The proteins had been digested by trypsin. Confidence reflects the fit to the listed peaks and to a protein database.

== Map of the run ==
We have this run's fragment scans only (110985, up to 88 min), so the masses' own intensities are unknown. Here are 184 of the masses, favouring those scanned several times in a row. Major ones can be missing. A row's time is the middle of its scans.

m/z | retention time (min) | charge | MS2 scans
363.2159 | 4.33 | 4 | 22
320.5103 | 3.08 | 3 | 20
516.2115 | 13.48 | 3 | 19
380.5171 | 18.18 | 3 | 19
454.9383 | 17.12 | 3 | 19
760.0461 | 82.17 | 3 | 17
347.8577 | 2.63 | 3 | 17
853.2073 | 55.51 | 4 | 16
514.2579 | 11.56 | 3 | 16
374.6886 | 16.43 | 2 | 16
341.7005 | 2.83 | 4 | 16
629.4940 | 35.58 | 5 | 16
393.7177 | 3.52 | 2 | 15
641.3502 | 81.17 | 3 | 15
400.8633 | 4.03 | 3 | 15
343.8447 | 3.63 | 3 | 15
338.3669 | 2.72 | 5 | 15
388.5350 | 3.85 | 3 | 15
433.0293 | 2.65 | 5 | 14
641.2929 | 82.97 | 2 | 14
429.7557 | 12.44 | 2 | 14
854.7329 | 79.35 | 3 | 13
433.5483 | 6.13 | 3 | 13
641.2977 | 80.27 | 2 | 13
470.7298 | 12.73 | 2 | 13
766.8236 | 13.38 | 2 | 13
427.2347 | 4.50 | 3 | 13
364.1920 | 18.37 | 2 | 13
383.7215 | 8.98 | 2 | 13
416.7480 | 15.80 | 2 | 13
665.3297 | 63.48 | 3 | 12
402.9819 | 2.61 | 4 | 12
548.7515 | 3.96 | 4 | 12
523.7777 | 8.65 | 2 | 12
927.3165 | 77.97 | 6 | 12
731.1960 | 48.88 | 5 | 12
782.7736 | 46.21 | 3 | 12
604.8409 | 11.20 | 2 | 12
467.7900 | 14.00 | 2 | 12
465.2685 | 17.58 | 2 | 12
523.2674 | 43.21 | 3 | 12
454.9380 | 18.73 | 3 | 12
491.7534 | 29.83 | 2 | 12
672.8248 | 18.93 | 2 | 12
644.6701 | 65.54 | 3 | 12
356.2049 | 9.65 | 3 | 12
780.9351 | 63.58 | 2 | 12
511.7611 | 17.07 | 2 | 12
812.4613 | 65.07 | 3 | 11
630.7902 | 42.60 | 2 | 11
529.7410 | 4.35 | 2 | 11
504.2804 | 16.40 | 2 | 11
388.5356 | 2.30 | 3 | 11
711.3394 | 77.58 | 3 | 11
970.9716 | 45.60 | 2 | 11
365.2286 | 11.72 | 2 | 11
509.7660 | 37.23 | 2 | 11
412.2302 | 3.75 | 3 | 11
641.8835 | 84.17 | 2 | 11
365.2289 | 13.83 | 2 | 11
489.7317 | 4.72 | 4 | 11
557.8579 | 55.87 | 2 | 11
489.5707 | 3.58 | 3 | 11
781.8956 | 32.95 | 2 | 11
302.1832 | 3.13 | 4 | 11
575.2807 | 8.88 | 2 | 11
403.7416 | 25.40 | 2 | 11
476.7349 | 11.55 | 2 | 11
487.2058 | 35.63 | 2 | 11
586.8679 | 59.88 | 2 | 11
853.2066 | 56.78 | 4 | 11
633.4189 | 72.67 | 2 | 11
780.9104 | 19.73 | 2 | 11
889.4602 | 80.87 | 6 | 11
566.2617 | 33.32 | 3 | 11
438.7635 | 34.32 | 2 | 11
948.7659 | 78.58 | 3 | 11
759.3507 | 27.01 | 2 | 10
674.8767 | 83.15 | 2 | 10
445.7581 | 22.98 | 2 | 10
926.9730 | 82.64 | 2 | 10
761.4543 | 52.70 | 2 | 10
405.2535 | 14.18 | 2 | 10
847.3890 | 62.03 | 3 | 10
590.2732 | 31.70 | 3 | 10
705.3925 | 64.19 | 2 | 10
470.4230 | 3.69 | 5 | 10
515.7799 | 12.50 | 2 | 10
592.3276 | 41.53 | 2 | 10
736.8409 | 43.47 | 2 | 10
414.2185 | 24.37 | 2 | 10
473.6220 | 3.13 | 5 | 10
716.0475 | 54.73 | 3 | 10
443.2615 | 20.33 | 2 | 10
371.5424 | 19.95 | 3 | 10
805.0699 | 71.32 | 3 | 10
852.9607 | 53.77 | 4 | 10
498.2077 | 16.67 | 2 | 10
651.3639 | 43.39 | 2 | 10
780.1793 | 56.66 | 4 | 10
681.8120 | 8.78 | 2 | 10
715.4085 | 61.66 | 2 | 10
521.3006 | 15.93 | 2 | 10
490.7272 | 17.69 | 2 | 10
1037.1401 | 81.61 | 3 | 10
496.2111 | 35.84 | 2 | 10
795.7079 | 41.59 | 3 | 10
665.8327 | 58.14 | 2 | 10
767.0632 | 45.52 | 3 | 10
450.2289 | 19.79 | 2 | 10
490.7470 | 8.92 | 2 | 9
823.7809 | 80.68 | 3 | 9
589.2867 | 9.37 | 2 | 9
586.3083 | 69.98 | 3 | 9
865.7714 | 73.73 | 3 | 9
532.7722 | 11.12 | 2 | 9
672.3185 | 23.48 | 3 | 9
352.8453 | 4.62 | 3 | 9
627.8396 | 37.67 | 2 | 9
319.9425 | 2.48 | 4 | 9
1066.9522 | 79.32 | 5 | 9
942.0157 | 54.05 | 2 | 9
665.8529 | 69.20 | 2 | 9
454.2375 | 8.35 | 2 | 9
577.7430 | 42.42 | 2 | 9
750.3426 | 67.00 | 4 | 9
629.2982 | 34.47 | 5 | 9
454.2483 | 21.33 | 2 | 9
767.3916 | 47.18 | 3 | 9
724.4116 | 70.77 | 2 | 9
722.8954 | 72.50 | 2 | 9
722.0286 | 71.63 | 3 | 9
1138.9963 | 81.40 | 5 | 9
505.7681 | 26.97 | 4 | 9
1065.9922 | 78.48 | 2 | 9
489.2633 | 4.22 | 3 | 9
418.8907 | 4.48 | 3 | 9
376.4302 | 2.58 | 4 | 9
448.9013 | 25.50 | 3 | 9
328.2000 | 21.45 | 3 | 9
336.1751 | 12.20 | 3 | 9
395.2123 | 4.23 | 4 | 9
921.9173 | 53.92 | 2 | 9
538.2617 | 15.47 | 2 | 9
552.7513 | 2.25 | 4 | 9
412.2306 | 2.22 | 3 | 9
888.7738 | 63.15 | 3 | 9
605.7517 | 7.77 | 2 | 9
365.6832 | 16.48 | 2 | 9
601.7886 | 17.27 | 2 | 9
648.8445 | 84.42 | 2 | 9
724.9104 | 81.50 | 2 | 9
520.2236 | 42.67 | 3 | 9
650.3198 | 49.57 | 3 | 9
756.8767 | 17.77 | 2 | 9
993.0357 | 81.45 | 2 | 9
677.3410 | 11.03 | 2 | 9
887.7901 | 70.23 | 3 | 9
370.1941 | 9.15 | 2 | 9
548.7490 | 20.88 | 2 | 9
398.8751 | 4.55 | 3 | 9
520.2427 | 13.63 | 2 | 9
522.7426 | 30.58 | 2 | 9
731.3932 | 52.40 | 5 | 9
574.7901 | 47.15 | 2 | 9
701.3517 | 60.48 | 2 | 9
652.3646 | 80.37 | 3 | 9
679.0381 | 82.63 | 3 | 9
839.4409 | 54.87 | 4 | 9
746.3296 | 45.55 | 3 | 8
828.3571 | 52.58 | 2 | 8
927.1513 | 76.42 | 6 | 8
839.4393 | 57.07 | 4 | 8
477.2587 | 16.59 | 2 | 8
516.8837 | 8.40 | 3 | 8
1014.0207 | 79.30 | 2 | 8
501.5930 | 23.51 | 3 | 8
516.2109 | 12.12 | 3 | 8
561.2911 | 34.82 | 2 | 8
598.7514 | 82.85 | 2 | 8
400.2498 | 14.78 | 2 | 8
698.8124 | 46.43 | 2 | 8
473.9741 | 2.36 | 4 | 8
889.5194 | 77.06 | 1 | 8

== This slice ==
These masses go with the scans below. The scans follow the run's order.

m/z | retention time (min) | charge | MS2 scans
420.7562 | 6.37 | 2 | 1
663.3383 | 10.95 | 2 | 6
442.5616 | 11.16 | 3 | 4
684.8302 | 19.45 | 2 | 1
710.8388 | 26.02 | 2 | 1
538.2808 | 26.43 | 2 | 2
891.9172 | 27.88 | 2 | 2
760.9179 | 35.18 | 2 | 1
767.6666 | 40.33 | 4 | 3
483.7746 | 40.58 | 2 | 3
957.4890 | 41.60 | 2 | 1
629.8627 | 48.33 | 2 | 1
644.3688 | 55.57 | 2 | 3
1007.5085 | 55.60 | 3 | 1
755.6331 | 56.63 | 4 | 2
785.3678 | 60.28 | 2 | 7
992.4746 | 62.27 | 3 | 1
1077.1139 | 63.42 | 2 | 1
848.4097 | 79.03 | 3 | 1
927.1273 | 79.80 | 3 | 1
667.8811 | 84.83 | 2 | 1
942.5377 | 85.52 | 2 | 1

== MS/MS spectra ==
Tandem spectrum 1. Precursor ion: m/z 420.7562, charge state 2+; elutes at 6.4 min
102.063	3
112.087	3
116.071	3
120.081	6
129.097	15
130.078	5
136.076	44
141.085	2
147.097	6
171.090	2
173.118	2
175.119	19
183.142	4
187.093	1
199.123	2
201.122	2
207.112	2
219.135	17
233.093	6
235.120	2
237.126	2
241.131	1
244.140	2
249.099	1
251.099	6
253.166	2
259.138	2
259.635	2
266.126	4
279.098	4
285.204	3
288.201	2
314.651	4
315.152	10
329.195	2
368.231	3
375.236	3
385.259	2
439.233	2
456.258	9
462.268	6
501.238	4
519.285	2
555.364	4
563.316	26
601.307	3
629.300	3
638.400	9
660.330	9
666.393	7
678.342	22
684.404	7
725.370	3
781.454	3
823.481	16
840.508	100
Peptide: REGLPLR - 75%
Peak identities:
y1 175.119
y2 288.201
y3 385.259
y5 555.364
y6 684.404
b4 456.258
b6 666.393
y3-NH3 368.231
b4-NH3 439.233
a6 638.400
precursor 840.508
Imm-R-NH3 112.087

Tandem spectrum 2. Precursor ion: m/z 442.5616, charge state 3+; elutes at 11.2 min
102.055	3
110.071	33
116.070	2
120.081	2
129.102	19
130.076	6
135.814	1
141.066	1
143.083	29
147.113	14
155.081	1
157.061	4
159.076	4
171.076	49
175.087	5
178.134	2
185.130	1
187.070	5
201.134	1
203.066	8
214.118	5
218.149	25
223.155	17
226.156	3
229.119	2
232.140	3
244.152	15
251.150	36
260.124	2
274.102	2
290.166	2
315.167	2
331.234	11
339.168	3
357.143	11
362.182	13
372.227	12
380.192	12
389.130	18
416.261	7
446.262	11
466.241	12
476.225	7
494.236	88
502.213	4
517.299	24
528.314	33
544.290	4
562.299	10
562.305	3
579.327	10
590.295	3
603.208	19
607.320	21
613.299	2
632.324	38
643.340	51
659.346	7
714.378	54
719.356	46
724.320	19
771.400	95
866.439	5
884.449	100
Peptide: HLENISDADIAK - 99%
Peak identities:
y1 147.113
y2 218.149
y3 331.234
y4 446.262
y5 517.299
y6 632.324
y7 719.356
b2 251.150
b3 380.192
b4 494.236
b5 607.320
y1-H2O 129.102
b3-H2O 362.182
b4-H2O 476.225
b6-NH3^2 339.168
a2 223.155
a4 466.241
a5 579.327
internal SDA 274.102
internal NIS 315.167
internal SDAD 389.130
Imm-E 102.055
Imm-H 110.071

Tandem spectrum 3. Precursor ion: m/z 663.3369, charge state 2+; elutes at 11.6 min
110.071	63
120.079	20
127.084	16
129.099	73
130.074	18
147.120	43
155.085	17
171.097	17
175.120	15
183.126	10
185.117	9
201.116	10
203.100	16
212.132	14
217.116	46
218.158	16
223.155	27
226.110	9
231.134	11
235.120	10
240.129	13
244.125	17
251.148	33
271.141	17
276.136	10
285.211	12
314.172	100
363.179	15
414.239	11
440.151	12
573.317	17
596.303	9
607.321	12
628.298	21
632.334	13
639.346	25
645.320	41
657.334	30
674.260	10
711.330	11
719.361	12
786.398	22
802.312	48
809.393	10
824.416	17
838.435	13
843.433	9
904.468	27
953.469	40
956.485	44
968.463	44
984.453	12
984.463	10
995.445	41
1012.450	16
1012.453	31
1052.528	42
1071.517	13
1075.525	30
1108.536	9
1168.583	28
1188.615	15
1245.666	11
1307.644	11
Same neutral mass as scan 2, in a different charge state and at about the same time. The peaks in common include scan 2's b2, b5, y6 and y7.
Peptide: HLENISDADIAK - 99%
Peak identities:
y6 632.334
y7 719.361
y10 1075.525
y11 1188.615
b2 251.148
b5 607.321
b7 809.393
b9 995.445
b10 1108.536
a2 223.155
Imm-H 110.071

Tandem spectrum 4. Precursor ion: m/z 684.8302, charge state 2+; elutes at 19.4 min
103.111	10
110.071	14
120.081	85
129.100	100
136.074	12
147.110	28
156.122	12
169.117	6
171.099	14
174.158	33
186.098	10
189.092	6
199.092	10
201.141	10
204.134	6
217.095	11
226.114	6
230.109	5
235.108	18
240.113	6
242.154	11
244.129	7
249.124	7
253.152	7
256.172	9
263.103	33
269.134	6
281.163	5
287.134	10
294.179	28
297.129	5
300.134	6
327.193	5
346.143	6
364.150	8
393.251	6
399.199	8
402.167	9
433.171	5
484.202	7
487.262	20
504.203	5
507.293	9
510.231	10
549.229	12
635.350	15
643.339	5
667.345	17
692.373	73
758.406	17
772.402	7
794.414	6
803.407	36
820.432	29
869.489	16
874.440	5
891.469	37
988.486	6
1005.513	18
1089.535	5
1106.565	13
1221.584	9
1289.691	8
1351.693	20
Peptide: FDTNAQGGANVFK - 99%
Peak identities:
y2 294.179
y3 393.251
y4 507.293
y6 635.350
y7 692.373
y8 820.432
y9 891.469
y10 1005.513
y11 1106.565
y12 1221.584
b2 263.103
b3 364.150
b5 549.229
y8-NH3 803.407
y9-NH3 874.440
y10-NH3 988.486
y11-NH3 1089.535
b3-H2O 346.143
a2 235.108
internal TNA 287.134
Imm-F 120.081

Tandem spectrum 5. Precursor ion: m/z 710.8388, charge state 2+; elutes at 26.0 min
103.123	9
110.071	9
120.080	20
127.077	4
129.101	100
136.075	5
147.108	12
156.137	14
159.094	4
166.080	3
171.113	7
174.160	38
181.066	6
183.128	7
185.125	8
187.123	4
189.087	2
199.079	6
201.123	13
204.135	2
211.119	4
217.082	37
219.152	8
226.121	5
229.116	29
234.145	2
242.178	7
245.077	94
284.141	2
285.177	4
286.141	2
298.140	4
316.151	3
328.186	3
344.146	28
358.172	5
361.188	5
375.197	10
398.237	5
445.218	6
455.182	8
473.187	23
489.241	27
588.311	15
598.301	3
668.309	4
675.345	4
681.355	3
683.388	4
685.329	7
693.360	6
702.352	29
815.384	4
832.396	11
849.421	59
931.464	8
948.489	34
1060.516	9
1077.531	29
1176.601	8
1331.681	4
Peptide: DEVEVFNVNNNK - 99%
Peak identities:
y3 375.197
y4 489.241
y5 588.311
y6 702.352
y7 849.421
y8 948.489
y9 1077.531
y10 1176.601
b2 245.077
b3 344.146
b4 473.187
y1-H2O 129.101
y3-NH3 358.172
y6-NH3 685.329
y7-NH3 832.396
y8-NH3 931.464
b4-H2O 455.182
a2 217.082
a3 316.151
internal EV-CO 201.123
internal EV 229.116
internal VEV 328.186
internal VFN 361.188
Imm-F 120.080

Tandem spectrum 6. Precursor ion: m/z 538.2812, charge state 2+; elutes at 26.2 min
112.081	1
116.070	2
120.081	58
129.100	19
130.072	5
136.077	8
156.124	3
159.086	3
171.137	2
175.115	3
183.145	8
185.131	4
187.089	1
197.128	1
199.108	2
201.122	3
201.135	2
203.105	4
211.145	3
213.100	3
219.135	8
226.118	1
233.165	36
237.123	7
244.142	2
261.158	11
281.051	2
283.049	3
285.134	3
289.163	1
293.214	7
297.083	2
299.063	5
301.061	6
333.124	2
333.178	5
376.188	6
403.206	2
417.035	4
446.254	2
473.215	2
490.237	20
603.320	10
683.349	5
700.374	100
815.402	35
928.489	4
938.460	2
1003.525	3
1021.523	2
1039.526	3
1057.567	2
Peptide: FLDPISNNR - 99%
Peak identities:
y2 289.163
y3 403.206
y4 490.237
y5 603.320
y6 700.374
y7 815.402
y8 928.489
b2 261.158
b3 376.188
y4-NH3 473.215
y6-NH3 683.349
a2 233.165
internal IS 201.122
internal PI 211.145
Imm-F 120.081

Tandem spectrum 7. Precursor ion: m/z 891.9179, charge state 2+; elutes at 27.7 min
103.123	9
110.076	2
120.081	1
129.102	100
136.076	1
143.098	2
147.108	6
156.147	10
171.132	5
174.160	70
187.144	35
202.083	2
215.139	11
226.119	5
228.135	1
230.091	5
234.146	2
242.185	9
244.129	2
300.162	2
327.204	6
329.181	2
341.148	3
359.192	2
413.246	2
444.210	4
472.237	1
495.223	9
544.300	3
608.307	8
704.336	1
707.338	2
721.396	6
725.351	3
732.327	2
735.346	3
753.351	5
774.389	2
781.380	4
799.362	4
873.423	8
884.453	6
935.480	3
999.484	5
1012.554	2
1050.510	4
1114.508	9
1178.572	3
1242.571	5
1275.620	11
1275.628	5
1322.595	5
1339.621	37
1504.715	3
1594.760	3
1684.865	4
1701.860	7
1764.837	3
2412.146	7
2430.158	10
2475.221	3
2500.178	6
Peptide: TINDPQDDYLLNM[Oxidation]SK - 99%
Peak identities:
y2 234.146
y4 495.223
y5 608.307
y6 721.396
y7 884.453
y8 999.484
y9 1114.508
y10 1242.571
y11 1339.621
b2 215.139
b3 329.181
b4 444.210
y1-H2O 129.102
y8-CH4SO 935.480
y9-CH4SO 1050.510
y10-CH4SO 1178.572
y11-CH4SO 1275.620
y11-NH3 1322.595
a2 187.144
internal DPQ 341.148
Imm-Y 136.076

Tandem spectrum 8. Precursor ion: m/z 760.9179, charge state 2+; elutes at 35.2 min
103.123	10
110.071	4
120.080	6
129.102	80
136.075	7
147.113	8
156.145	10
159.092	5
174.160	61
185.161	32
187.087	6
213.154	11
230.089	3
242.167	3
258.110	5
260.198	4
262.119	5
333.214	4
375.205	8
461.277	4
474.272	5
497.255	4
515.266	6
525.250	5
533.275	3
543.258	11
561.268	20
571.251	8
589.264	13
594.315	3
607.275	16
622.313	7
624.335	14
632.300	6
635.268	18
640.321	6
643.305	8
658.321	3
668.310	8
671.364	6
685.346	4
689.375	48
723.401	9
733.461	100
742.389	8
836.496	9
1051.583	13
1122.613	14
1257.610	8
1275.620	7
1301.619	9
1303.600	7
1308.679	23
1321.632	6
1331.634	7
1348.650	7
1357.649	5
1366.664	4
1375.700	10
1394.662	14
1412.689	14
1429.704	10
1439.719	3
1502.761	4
Peptide: LVGEASQLVYQSVK - 90%
Peak identities:
y1 147.113
y3 333.214
y4 461.277
y5 624.335
y6 723.401
y7 836.496
y9 1051.583
y10 1122.613
y12 1308.679
b7 685.346
y1-H2O 129.102
y8-NH3^2 474.272
Imm-Y 136.075

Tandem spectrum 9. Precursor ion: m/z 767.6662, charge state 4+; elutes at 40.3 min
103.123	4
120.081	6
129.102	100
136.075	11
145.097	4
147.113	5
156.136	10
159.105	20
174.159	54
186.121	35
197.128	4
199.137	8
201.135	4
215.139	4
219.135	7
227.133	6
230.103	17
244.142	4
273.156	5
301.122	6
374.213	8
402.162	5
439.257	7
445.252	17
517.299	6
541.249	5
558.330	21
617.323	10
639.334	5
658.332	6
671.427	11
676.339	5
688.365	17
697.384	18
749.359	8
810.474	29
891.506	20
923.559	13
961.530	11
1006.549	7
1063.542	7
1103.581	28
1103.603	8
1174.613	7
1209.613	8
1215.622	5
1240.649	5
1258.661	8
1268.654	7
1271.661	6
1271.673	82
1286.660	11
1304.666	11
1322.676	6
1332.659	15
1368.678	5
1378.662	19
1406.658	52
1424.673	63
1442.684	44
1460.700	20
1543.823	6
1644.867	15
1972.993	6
Peptide: SVGKPEVLITANDVTSGKPAPDGYLLAAQR - 99%
Peak identities:
y3 374.213
y4 445.252
y5 558.330
y6 671.427
y8 891.506
y9 1006.549
y10 1103.581
y11 1174.613
y12 1271.673
y15 1543.823
y16 1644.867
y19 1972.993
y19^3 658.332
b7 697.384
b8 810.474
b9 923.559
internal SGK 273.156
internal TAND 402.162
internal PEVL 439.257
Imm-Y 136.075

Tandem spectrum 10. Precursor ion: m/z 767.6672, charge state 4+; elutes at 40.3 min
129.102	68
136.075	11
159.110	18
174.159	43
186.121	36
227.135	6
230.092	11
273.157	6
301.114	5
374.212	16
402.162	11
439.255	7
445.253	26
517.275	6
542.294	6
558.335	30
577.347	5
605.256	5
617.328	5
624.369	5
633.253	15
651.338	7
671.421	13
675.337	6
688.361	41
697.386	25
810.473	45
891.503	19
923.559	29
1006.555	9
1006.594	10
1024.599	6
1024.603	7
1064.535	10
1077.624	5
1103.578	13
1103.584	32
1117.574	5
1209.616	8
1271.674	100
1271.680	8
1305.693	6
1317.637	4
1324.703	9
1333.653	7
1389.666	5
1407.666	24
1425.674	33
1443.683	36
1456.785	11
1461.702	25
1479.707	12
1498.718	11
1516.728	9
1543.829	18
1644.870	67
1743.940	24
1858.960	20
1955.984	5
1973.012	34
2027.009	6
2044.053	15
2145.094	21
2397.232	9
Same precursor as scan 9 and at about the same time. The peaks in common include scan 9's y5, y6, y8, y10, y12, y15, y16 and y19.
Peptide: SVGKPEVLITANDVTSGKPAPDGYLLAAQR - 99%
Peak identities:
y3 374.212
y4 445.253
y5 558.335
y6 671.421
y8 891.503
y10 1103.584
y12 1271.674
y14 1456.785
y15 1543.829
y16 1644.870
y17 1743.940
y18 1858.960
y19 1973.012
y20 2044.053
y21 2145.094
b7 697.386
b8 810.473
b9 923.559
b10 1024.603
b13 1324.703
b23^2 1117.574
b24 2397.232
y19-NH3 1955.984
y20-NH3 2027.009
y21-NH3^2 1064.535
b10-H2O 1006.594
b11-H2O 1077.624
a2 159.110
internal SGK 273.157
internal AND 301.114
internal TAND 402.162
internal PEVL 439.255
Imm-Y 136.075

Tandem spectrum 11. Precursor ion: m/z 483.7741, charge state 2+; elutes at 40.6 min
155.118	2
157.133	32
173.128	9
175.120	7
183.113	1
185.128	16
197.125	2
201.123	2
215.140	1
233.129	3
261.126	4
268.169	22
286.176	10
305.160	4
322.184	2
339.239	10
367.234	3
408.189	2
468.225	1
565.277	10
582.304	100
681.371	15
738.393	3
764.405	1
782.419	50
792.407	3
Peptide: ALTVPYFR - 99%
Peak identities:
y1 175.120
y2 322.184
y4 582.304
y5 681.371
y6 782.419
b2 185.128
b3 286.176
y2-NH3 305.160
y3-NH3 468.225
y4-NH3 565.277
y6-H2O 764.405
b3-H2O 268.169
b4-H2O 367.234
a2 157.133
internal TV-CO 173.128
internal TV-H2O 183.113
internal TV 201.123
internal LT 215.140
internal PY-CO 233.129
internal PY 261.126
internal PYF 408.189

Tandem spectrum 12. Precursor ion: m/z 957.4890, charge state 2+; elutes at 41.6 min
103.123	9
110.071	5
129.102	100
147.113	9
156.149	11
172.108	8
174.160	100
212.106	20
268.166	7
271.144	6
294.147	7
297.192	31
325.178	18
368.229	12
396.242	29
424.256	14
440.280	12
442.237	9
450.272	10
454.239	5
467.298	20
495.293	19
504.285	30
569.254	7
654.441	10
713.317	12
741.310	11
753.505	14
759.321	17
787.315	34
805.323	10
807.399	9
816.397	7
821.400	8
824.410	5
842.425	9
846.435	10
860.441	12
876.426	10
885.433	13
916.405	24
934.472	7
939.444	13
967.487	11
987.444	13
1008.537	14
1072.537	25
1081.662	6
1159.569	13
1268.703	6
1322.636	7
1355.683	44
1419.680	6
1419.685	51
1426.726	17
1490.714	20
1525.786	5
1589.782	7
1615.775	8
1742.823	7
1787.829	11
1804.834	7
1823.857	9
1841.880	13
Peptide: GPGLVAPYSPEINDPIM[Oxidation]K - 99%
Peak identities:
y1 147.113
y2 294.147
y4 504.285
y7 846.435
y9 1072.537
y10 1159.569
y11 1322.636
y12 1419.680
y13 1490.714
y14 1589.782
b3 212.106
b5 424.256
b6 495.293
b9 842.425
y1-H2O 129.102
y9-CH4SO 1008.537
y12-CH4SO 1355.683
y13-CH4SO 1426.726
y14-CH4SO 1525.786
a6 467.298

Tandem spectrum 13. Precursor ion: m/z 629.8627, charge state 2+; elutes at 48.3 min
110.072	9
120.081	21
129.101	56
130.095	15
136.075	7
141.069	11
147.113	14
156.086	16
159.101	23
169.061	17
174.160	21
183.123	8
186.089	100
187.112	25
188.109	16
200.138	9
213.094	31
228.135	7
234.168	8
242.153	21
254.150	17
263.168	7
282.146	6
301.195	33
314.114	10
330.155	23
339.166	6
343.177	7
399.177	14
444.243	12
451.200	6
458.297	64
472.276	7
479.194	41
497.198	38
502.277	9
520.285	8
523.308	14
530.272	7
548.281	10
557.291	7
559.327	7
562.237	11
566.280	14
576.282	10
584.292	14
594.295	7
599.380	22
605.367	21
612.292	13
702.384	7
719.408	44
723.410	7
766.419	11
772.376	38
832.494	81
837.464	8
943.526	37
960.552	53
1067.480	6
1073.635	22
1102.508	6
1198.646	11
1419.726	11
Peptide: ANIQLNFPTLK - 99%
Peak identities:
y1 147.113
y4 458.297
y5 605.367
y6 719.408
y7 832.494
y8 960.552
y9 1073.635
b2 186.089
y1-H2O 129.101
y6-NH3 702.384
y8-NH3 943.526
b2-NH3 169.061
b3-NH3 282.146
Imm-F 120.081

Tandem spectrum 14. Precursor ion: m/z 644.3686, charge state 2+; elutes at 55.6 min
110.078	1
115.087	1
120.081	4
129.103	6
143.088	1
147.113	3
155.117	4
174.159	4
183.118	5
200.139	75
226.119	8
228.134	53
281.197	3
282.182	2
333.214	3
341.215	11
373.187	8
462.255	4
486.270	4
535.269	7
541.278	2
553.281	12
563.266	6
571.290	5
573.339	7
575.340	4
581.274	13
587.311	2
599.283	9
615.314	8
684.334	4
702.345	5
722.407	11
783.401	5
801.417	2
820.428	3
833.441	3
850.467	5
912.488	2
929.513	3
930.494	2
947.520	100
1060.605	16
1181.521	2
Peptide: NIIPQFLESVK - 99%
Peak identities:
y1 147.113
y3 333.214
y4 462.255
y5 575.340
y6 722.407
y7 850.467
y8 947.520
y9 1060.605
b2 228.134
b3 341.215
y1-H2O 129.103
y7-NH3 833.441
y8-H2O 929.513
y8-NH3 930.494
a2 200.139
internal PQ 226.119
internal PQF 373.187
internal IPQF 486.270
internal PQFLE 615.314
internal PQFLES 702.345
Imm-F 120.081

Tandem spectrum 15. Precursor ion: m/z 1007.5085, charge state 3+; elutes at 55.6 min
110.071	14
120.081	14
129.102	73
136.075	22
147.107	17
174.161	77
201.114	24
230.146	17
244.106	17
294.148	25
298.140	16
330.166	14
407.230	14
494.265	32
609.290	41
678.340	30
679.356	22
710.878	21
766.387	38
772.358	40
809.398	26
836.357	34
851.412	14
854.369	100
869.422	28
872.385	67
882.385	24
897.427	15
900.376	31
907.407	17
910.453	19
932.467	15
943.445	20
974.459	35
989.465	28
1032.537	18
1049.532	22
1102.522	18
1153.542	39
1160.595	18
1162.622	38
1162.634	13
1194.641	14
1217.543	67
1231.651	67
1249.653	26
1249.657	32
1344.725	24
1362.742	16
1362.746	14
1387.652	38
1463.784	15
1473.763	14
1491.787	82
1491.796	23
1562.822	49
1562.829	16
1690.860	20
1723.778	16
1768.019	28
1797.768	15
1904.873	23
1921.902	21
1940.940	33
Peptide: APEALFHPSVLSLEAAGIDQTTYN[Deamidated]SIM[Oxidation]K - 90%
Peak identities:
y2 294.148
y3 407.230
y4 494.265
y5 609.290
y6 772.358
y8 974.459
y9 1102.522
y10 1217.543
y12 1387.652
b3 298.140
b7 766.387
b10 1049.532
b11 1162.622
b12 1249.657
b13 1362.742
b14 1491.787
b15 1562.822
b17 1690.860
y1-H2O 129.102
y8-CH4SO 910.453
y10-CH4SO 1153.542
b9-H2O 932.467
b12-H2O 1231.651
b13-H2O 1344.725
b14-H2O 1473.763
a14 1463.784
internal SLE 330.166
Imm-H 110.071
Imm-F 120.081
Imm-Y 136.075

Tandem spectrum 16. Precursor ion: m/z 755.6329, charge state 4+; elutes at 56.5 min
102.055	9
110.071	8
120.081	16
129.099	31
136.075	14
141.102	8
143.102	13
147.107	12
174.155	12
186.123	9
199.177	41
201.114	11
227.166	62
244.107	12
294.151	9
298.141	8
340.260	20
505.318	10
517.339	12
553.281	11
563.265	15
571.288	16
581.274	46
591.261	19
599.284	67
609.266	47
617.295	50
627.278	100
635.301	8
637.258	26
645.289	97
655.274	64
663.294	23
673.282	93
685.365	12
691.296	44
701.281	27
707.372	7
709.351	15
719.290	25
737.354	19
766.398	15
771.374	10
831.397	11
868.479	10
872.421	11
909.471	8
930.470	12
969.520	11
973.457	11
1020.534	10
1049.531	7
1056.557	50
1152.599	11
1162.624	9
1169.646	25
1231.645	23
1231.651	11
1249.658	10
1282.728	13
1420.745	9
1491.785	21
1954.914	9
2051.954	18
Compared with scan 15, this peptide measures about 1.00 Da lighter. Shared peaks include that scan's b3, b7, b10, b11, b12, b14 and y2. Shifted by that mass: that scan's y6 to 771.374, y8 to 973.457.
Peptide: APEALFHPSVLSLEAAGIDQTTYNSIM[Oxidation]K - 90%
Peak identities:
y2 294.151
y6 771.374
y7 872.421
y8 973.457
b3 298.141
b7 766.398
b10 1049.531
b11 1162.624
b12 1249.658
b14 1491.785
y6-CH4SO 707.372
y8-CH4SO 909.471
b12-H2O 1231.645
a2 141.102
Imm-E 102.055
Imm-H 110.071
Imm-F 120.081
Imm-Y 136.075

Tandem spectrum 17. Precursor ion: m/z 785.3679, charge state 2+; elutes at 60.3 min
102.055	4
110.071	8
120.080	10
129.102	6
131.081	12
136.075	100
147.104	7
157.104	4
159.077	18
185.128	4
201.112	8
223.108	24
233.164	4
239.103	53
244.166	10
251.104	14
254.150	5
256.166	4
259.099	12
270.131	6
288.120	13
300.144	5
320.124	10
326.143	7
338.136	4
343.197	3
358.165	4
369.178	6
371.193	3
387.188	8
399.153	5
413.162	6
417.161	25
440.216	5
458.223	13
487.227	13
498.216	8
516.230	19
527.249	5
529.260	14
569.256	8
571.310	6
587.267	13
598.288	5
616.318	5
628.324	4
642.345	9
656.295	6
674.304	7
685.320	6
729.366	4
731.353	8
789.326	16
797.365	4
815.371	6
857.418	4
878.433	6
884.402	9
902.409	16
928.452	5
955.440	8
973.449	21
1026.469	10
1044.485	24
Peptide: SAEEVASDIAALSSYG - 99%
Peak identities:
y2 239.103
b2 159.077
b3 288.120
b4 417.161
b5 516.230
b6 587.267
b7 674.304
b8 789.326
b9 902.409
b10 973.449
b11 1044.485
y9-H2O 878.433
b4-H2O 399.153
b5-H2O 498.216
b6-H2O 569.256
b7-H2O 656.295
b9-H2O 884.402
b10-H2O 955.440
b11-H2O 1026.469
a2 131.081
internal IA 185.128
internal SY-CO 223.108
internal SY 251.104
internal IAA 256.166
internal SSY-H2O 320.124
internal SSY 338.136
internal AALS 343.197
internal DIAA 371.193
internal EVAS 387.188
Imm-E 102.055
Imm-Y 136.075

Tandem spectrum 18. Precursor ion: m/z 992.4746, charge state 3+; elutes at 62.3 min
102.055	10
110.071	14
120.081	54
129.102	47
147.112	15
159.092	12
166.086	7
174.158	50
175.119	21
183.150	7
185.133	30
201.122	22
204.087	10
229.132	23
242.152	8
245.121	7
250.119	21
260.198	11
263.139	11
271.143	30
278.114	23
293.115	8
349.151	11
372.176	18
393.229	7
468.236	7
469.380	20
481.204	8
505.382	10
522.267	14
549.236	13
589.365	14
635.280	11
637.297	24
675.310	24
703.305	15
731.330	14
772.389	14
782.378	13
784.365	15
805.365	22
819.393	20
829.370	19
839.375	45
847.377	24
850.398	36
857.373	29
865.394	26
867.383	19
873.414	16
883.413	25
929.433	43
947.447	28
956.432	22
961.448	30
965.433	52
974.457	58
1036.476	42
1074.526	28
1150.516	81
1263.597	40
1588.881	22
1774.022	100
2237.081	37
Peptide: NYAQENQLLFTETSALNADNVDEAFR with an M+2 precursor - 99%
Peak identities:
y1 175.119
y3 393.229
y4 522.267
y5 637.297
y7 850.398
y8 965.433
y9 1036.476
y10 1150.516
y11 1263.597
b2 278.114
b3 349.151
b8 961.448
b9 1074.526
y20-NH3 2237.081
a2 250.119
Imm-E 102.055
Imm-F 120.081

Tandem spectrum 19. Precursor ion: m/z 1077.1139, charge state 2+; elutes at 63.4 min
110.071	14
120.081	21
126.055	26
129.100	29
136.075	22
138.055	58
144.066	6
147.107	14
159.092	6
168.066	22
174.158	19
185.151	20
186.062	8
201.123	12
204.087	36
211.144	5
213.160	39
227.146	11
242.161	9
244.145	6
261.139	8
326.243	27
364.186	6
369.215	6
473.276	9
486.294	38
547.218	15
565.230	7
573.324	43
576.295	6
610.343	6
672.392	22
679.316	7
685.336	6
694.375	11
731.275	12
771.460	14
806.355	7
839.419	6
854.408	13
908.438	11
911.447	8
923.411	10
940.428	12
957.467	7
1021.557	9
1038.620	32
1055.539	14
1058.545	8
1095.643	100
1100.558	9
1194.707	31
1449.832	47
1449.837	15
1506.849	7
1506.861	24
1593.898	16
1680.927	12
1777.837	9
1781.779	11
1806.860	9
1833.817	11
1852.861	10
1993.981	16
Peptide: VILFSSGPGTVGPGLVVSPELK - 99%
Peak identities:
y4 486.294
y5 573.324
y6 672.392
y7 771.460
y10 1038.620
y11 1095.643
y12 1194.707
y15 1449.832
y16 1506.849
y17 1593.898
y18 1680.927
b2 213.160
b3 326.243
internal TV 201.123
Imm-F 120.081

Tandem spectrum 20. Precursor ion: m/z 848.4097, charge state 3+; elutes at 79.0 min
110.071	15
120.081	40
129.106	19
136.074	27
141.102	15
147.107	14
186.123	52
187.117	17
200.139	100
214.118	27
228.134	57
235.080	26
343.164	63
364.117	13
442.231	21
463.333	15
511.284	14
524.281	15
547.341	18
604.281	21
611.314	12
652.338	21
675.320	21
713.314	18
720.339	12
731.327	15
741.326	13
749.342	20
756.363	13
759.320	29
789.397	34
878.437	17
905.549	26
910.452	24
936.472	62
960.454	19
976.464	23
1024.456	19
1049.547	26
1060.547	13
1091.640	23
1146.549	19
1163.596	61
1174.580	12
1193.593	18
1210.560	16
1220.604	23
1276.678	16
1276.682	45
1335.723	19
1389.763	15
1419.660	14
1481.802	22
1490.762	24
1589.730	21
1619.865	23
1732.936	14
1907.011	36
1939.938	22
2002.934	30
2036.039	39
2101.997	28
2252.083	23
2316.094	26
Peptide: NIDVVAINDPFISVDYAAYM[Oxidation]FK, carrying a sodium ion in place of a proton (+21.982 Da) at an undetermined site - 40%
Peak identities:
y4 604.281
y5 675.320
y8 1024.456
y10 1210.560
y17 2002.934
y18 2101.997
y20 2316.094
b2 228.134
b3 343.164
b4 442.231
b9 976.464
b11 1220.604
b18 1939.938
y8-CH4SO 960.454
y10-CH4SO 1146.549
y20-CH4SO 2252.083
b5-NH3 524.281
a2 200.139
Imm-F 120.081
Imm-Y 136.074

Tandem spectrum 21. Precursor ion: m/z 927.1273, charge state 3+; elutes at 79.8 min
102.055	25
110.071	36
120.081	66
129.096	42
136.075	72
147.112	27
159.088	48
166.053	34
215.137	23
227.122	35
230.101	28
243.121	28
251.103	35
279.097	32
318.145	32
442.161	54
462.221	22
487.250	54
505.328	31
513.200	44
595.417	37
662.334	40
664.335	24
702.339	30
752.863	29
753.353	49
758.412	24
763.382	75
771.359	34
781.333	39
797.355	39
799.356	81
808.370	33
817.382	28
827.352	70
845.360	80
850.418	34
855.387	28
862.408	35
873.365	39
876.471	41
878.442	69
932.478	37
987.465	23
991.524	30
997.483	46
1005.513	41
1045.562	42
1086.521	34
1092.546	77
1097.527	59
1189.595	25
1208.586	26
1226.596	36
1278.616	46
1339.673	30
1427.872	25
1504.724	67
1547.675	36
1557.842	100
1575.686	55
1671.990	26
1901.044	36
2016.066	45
Peptide: no peptide assigned

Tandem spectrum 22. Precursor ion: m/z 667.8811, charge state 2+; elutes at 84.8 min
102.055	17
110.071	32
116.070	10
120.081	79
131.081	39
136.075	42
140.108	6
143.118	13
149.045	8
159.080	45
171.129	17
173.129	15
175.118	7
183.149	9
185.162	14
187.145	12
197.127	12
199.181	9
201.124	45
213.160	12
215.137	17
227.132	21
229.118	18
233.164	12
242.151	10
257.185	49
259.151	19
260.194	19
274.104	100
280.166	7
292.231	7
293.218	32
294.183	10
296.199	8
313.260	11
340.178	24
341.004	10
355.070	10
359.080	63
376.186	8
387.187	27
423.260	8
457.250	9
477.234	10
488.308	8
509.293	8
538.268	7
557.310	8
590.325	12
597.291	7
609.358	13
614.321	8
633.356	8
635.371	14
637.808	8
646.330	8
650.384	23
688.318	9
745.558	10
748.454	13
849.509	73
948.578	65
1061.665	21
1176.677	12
Peptide: SADIVTLFDLIK - 99%
Peak identities:
y2 260.194
y4 488.308
y5 635.371
y6 748.454
y7 849.509
y8 948.578
y9 1061.665
y10 1176.677
b3 274.104
b4 387.187
a2 131.081
internal LFD 376.186
internal TLFD 477.234
Imm-F 120.081

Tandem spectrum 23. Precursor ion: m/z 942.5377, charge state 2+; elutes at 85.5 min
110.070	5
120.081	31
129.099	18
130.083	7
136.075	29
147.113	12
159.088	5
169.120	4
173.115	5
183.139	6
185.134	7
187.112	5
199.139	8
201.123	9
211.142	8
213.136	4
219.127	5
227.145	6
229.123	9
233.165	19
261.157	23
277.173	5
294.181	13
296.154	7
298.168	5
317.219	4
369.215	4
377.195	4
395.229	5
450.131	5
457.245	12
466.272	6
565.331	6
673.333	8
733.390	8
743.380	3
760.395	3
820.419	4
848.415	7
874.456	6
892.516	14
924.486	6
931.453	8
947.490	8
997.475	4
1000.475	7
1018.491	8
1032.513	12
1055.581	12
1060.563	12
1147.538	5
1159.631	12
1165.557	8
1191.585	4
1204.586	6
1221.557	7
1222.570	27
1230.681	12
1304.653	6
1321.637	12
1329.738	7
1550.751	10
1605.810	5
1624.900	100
Peptide: LSPRTVAVLVN[Deamidated]YIYFK - 99%
Peak identities:
y1 147.113
y2 294.181
y3 457.245
y5 733.390
y6 848.415
y7 947.490
y8 1060.563
y9 1159.631
y10 1230.681
y11 1329.738
b2 201.123
Imm-F 120.081
Imm-Y 136.075

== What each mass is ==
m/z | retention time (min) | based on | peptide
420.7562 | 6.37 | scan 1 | REGLPLR (uncertain)
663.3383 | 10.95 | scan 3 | HLENISDADIAK
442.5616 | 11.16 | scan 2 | HLENISDADIAK
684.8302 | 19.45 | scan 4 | FDTNAQGGANVFK
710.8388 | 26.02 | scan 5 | DEVEVFNVNNNK
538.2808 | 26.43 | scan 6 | FLDPISNNR
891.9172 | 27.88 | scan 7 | TINDPQDDYLLNM[Oxidation]SK
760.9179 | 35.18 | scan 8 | LVGEASQLVYQSVK
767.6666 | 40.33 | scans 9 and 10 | SVGKPEVLITANDVTSGKPAPDGYLLAAQR
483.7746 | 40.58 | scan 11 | ALTVPYFR
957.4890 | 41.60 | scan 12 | GPGLVAPYSPEINDPIM[Oxidation]K
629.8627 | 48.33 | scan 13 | ANIQLNFPTLK
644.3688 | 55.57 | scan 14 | NIIPQFLESVK
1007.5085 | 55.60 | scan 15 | APEALFHPSVLSLEAAGIDQTTYN[Deamidated]SIM[Oxidation]K
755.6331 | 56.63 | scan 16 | APEALFHPSVLSLEAAGIDQTTYNSIM[Oxidation]K
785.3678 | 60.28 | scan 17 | SAEEVASDIAALSSYG
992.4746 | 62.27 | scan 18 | NYAQENQLLFTETSALNADNVDEAFR with an M+2 precursor
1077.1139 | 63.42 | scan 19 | VILFSSGPGTVGPGLVVSPELK
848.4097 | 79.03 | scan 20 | NIDVVAINDPFISVDYAAYM[Oxidation]FK + a sodium ion in place of a proton (+21.982 Da) (site open) (only a guess)
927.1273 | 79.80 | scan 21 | unassigned
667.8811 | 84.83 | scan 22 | SADIVTLFDLIK
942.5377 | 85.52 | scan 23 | LSPRTVAVLVN[Deamidated]YIYFK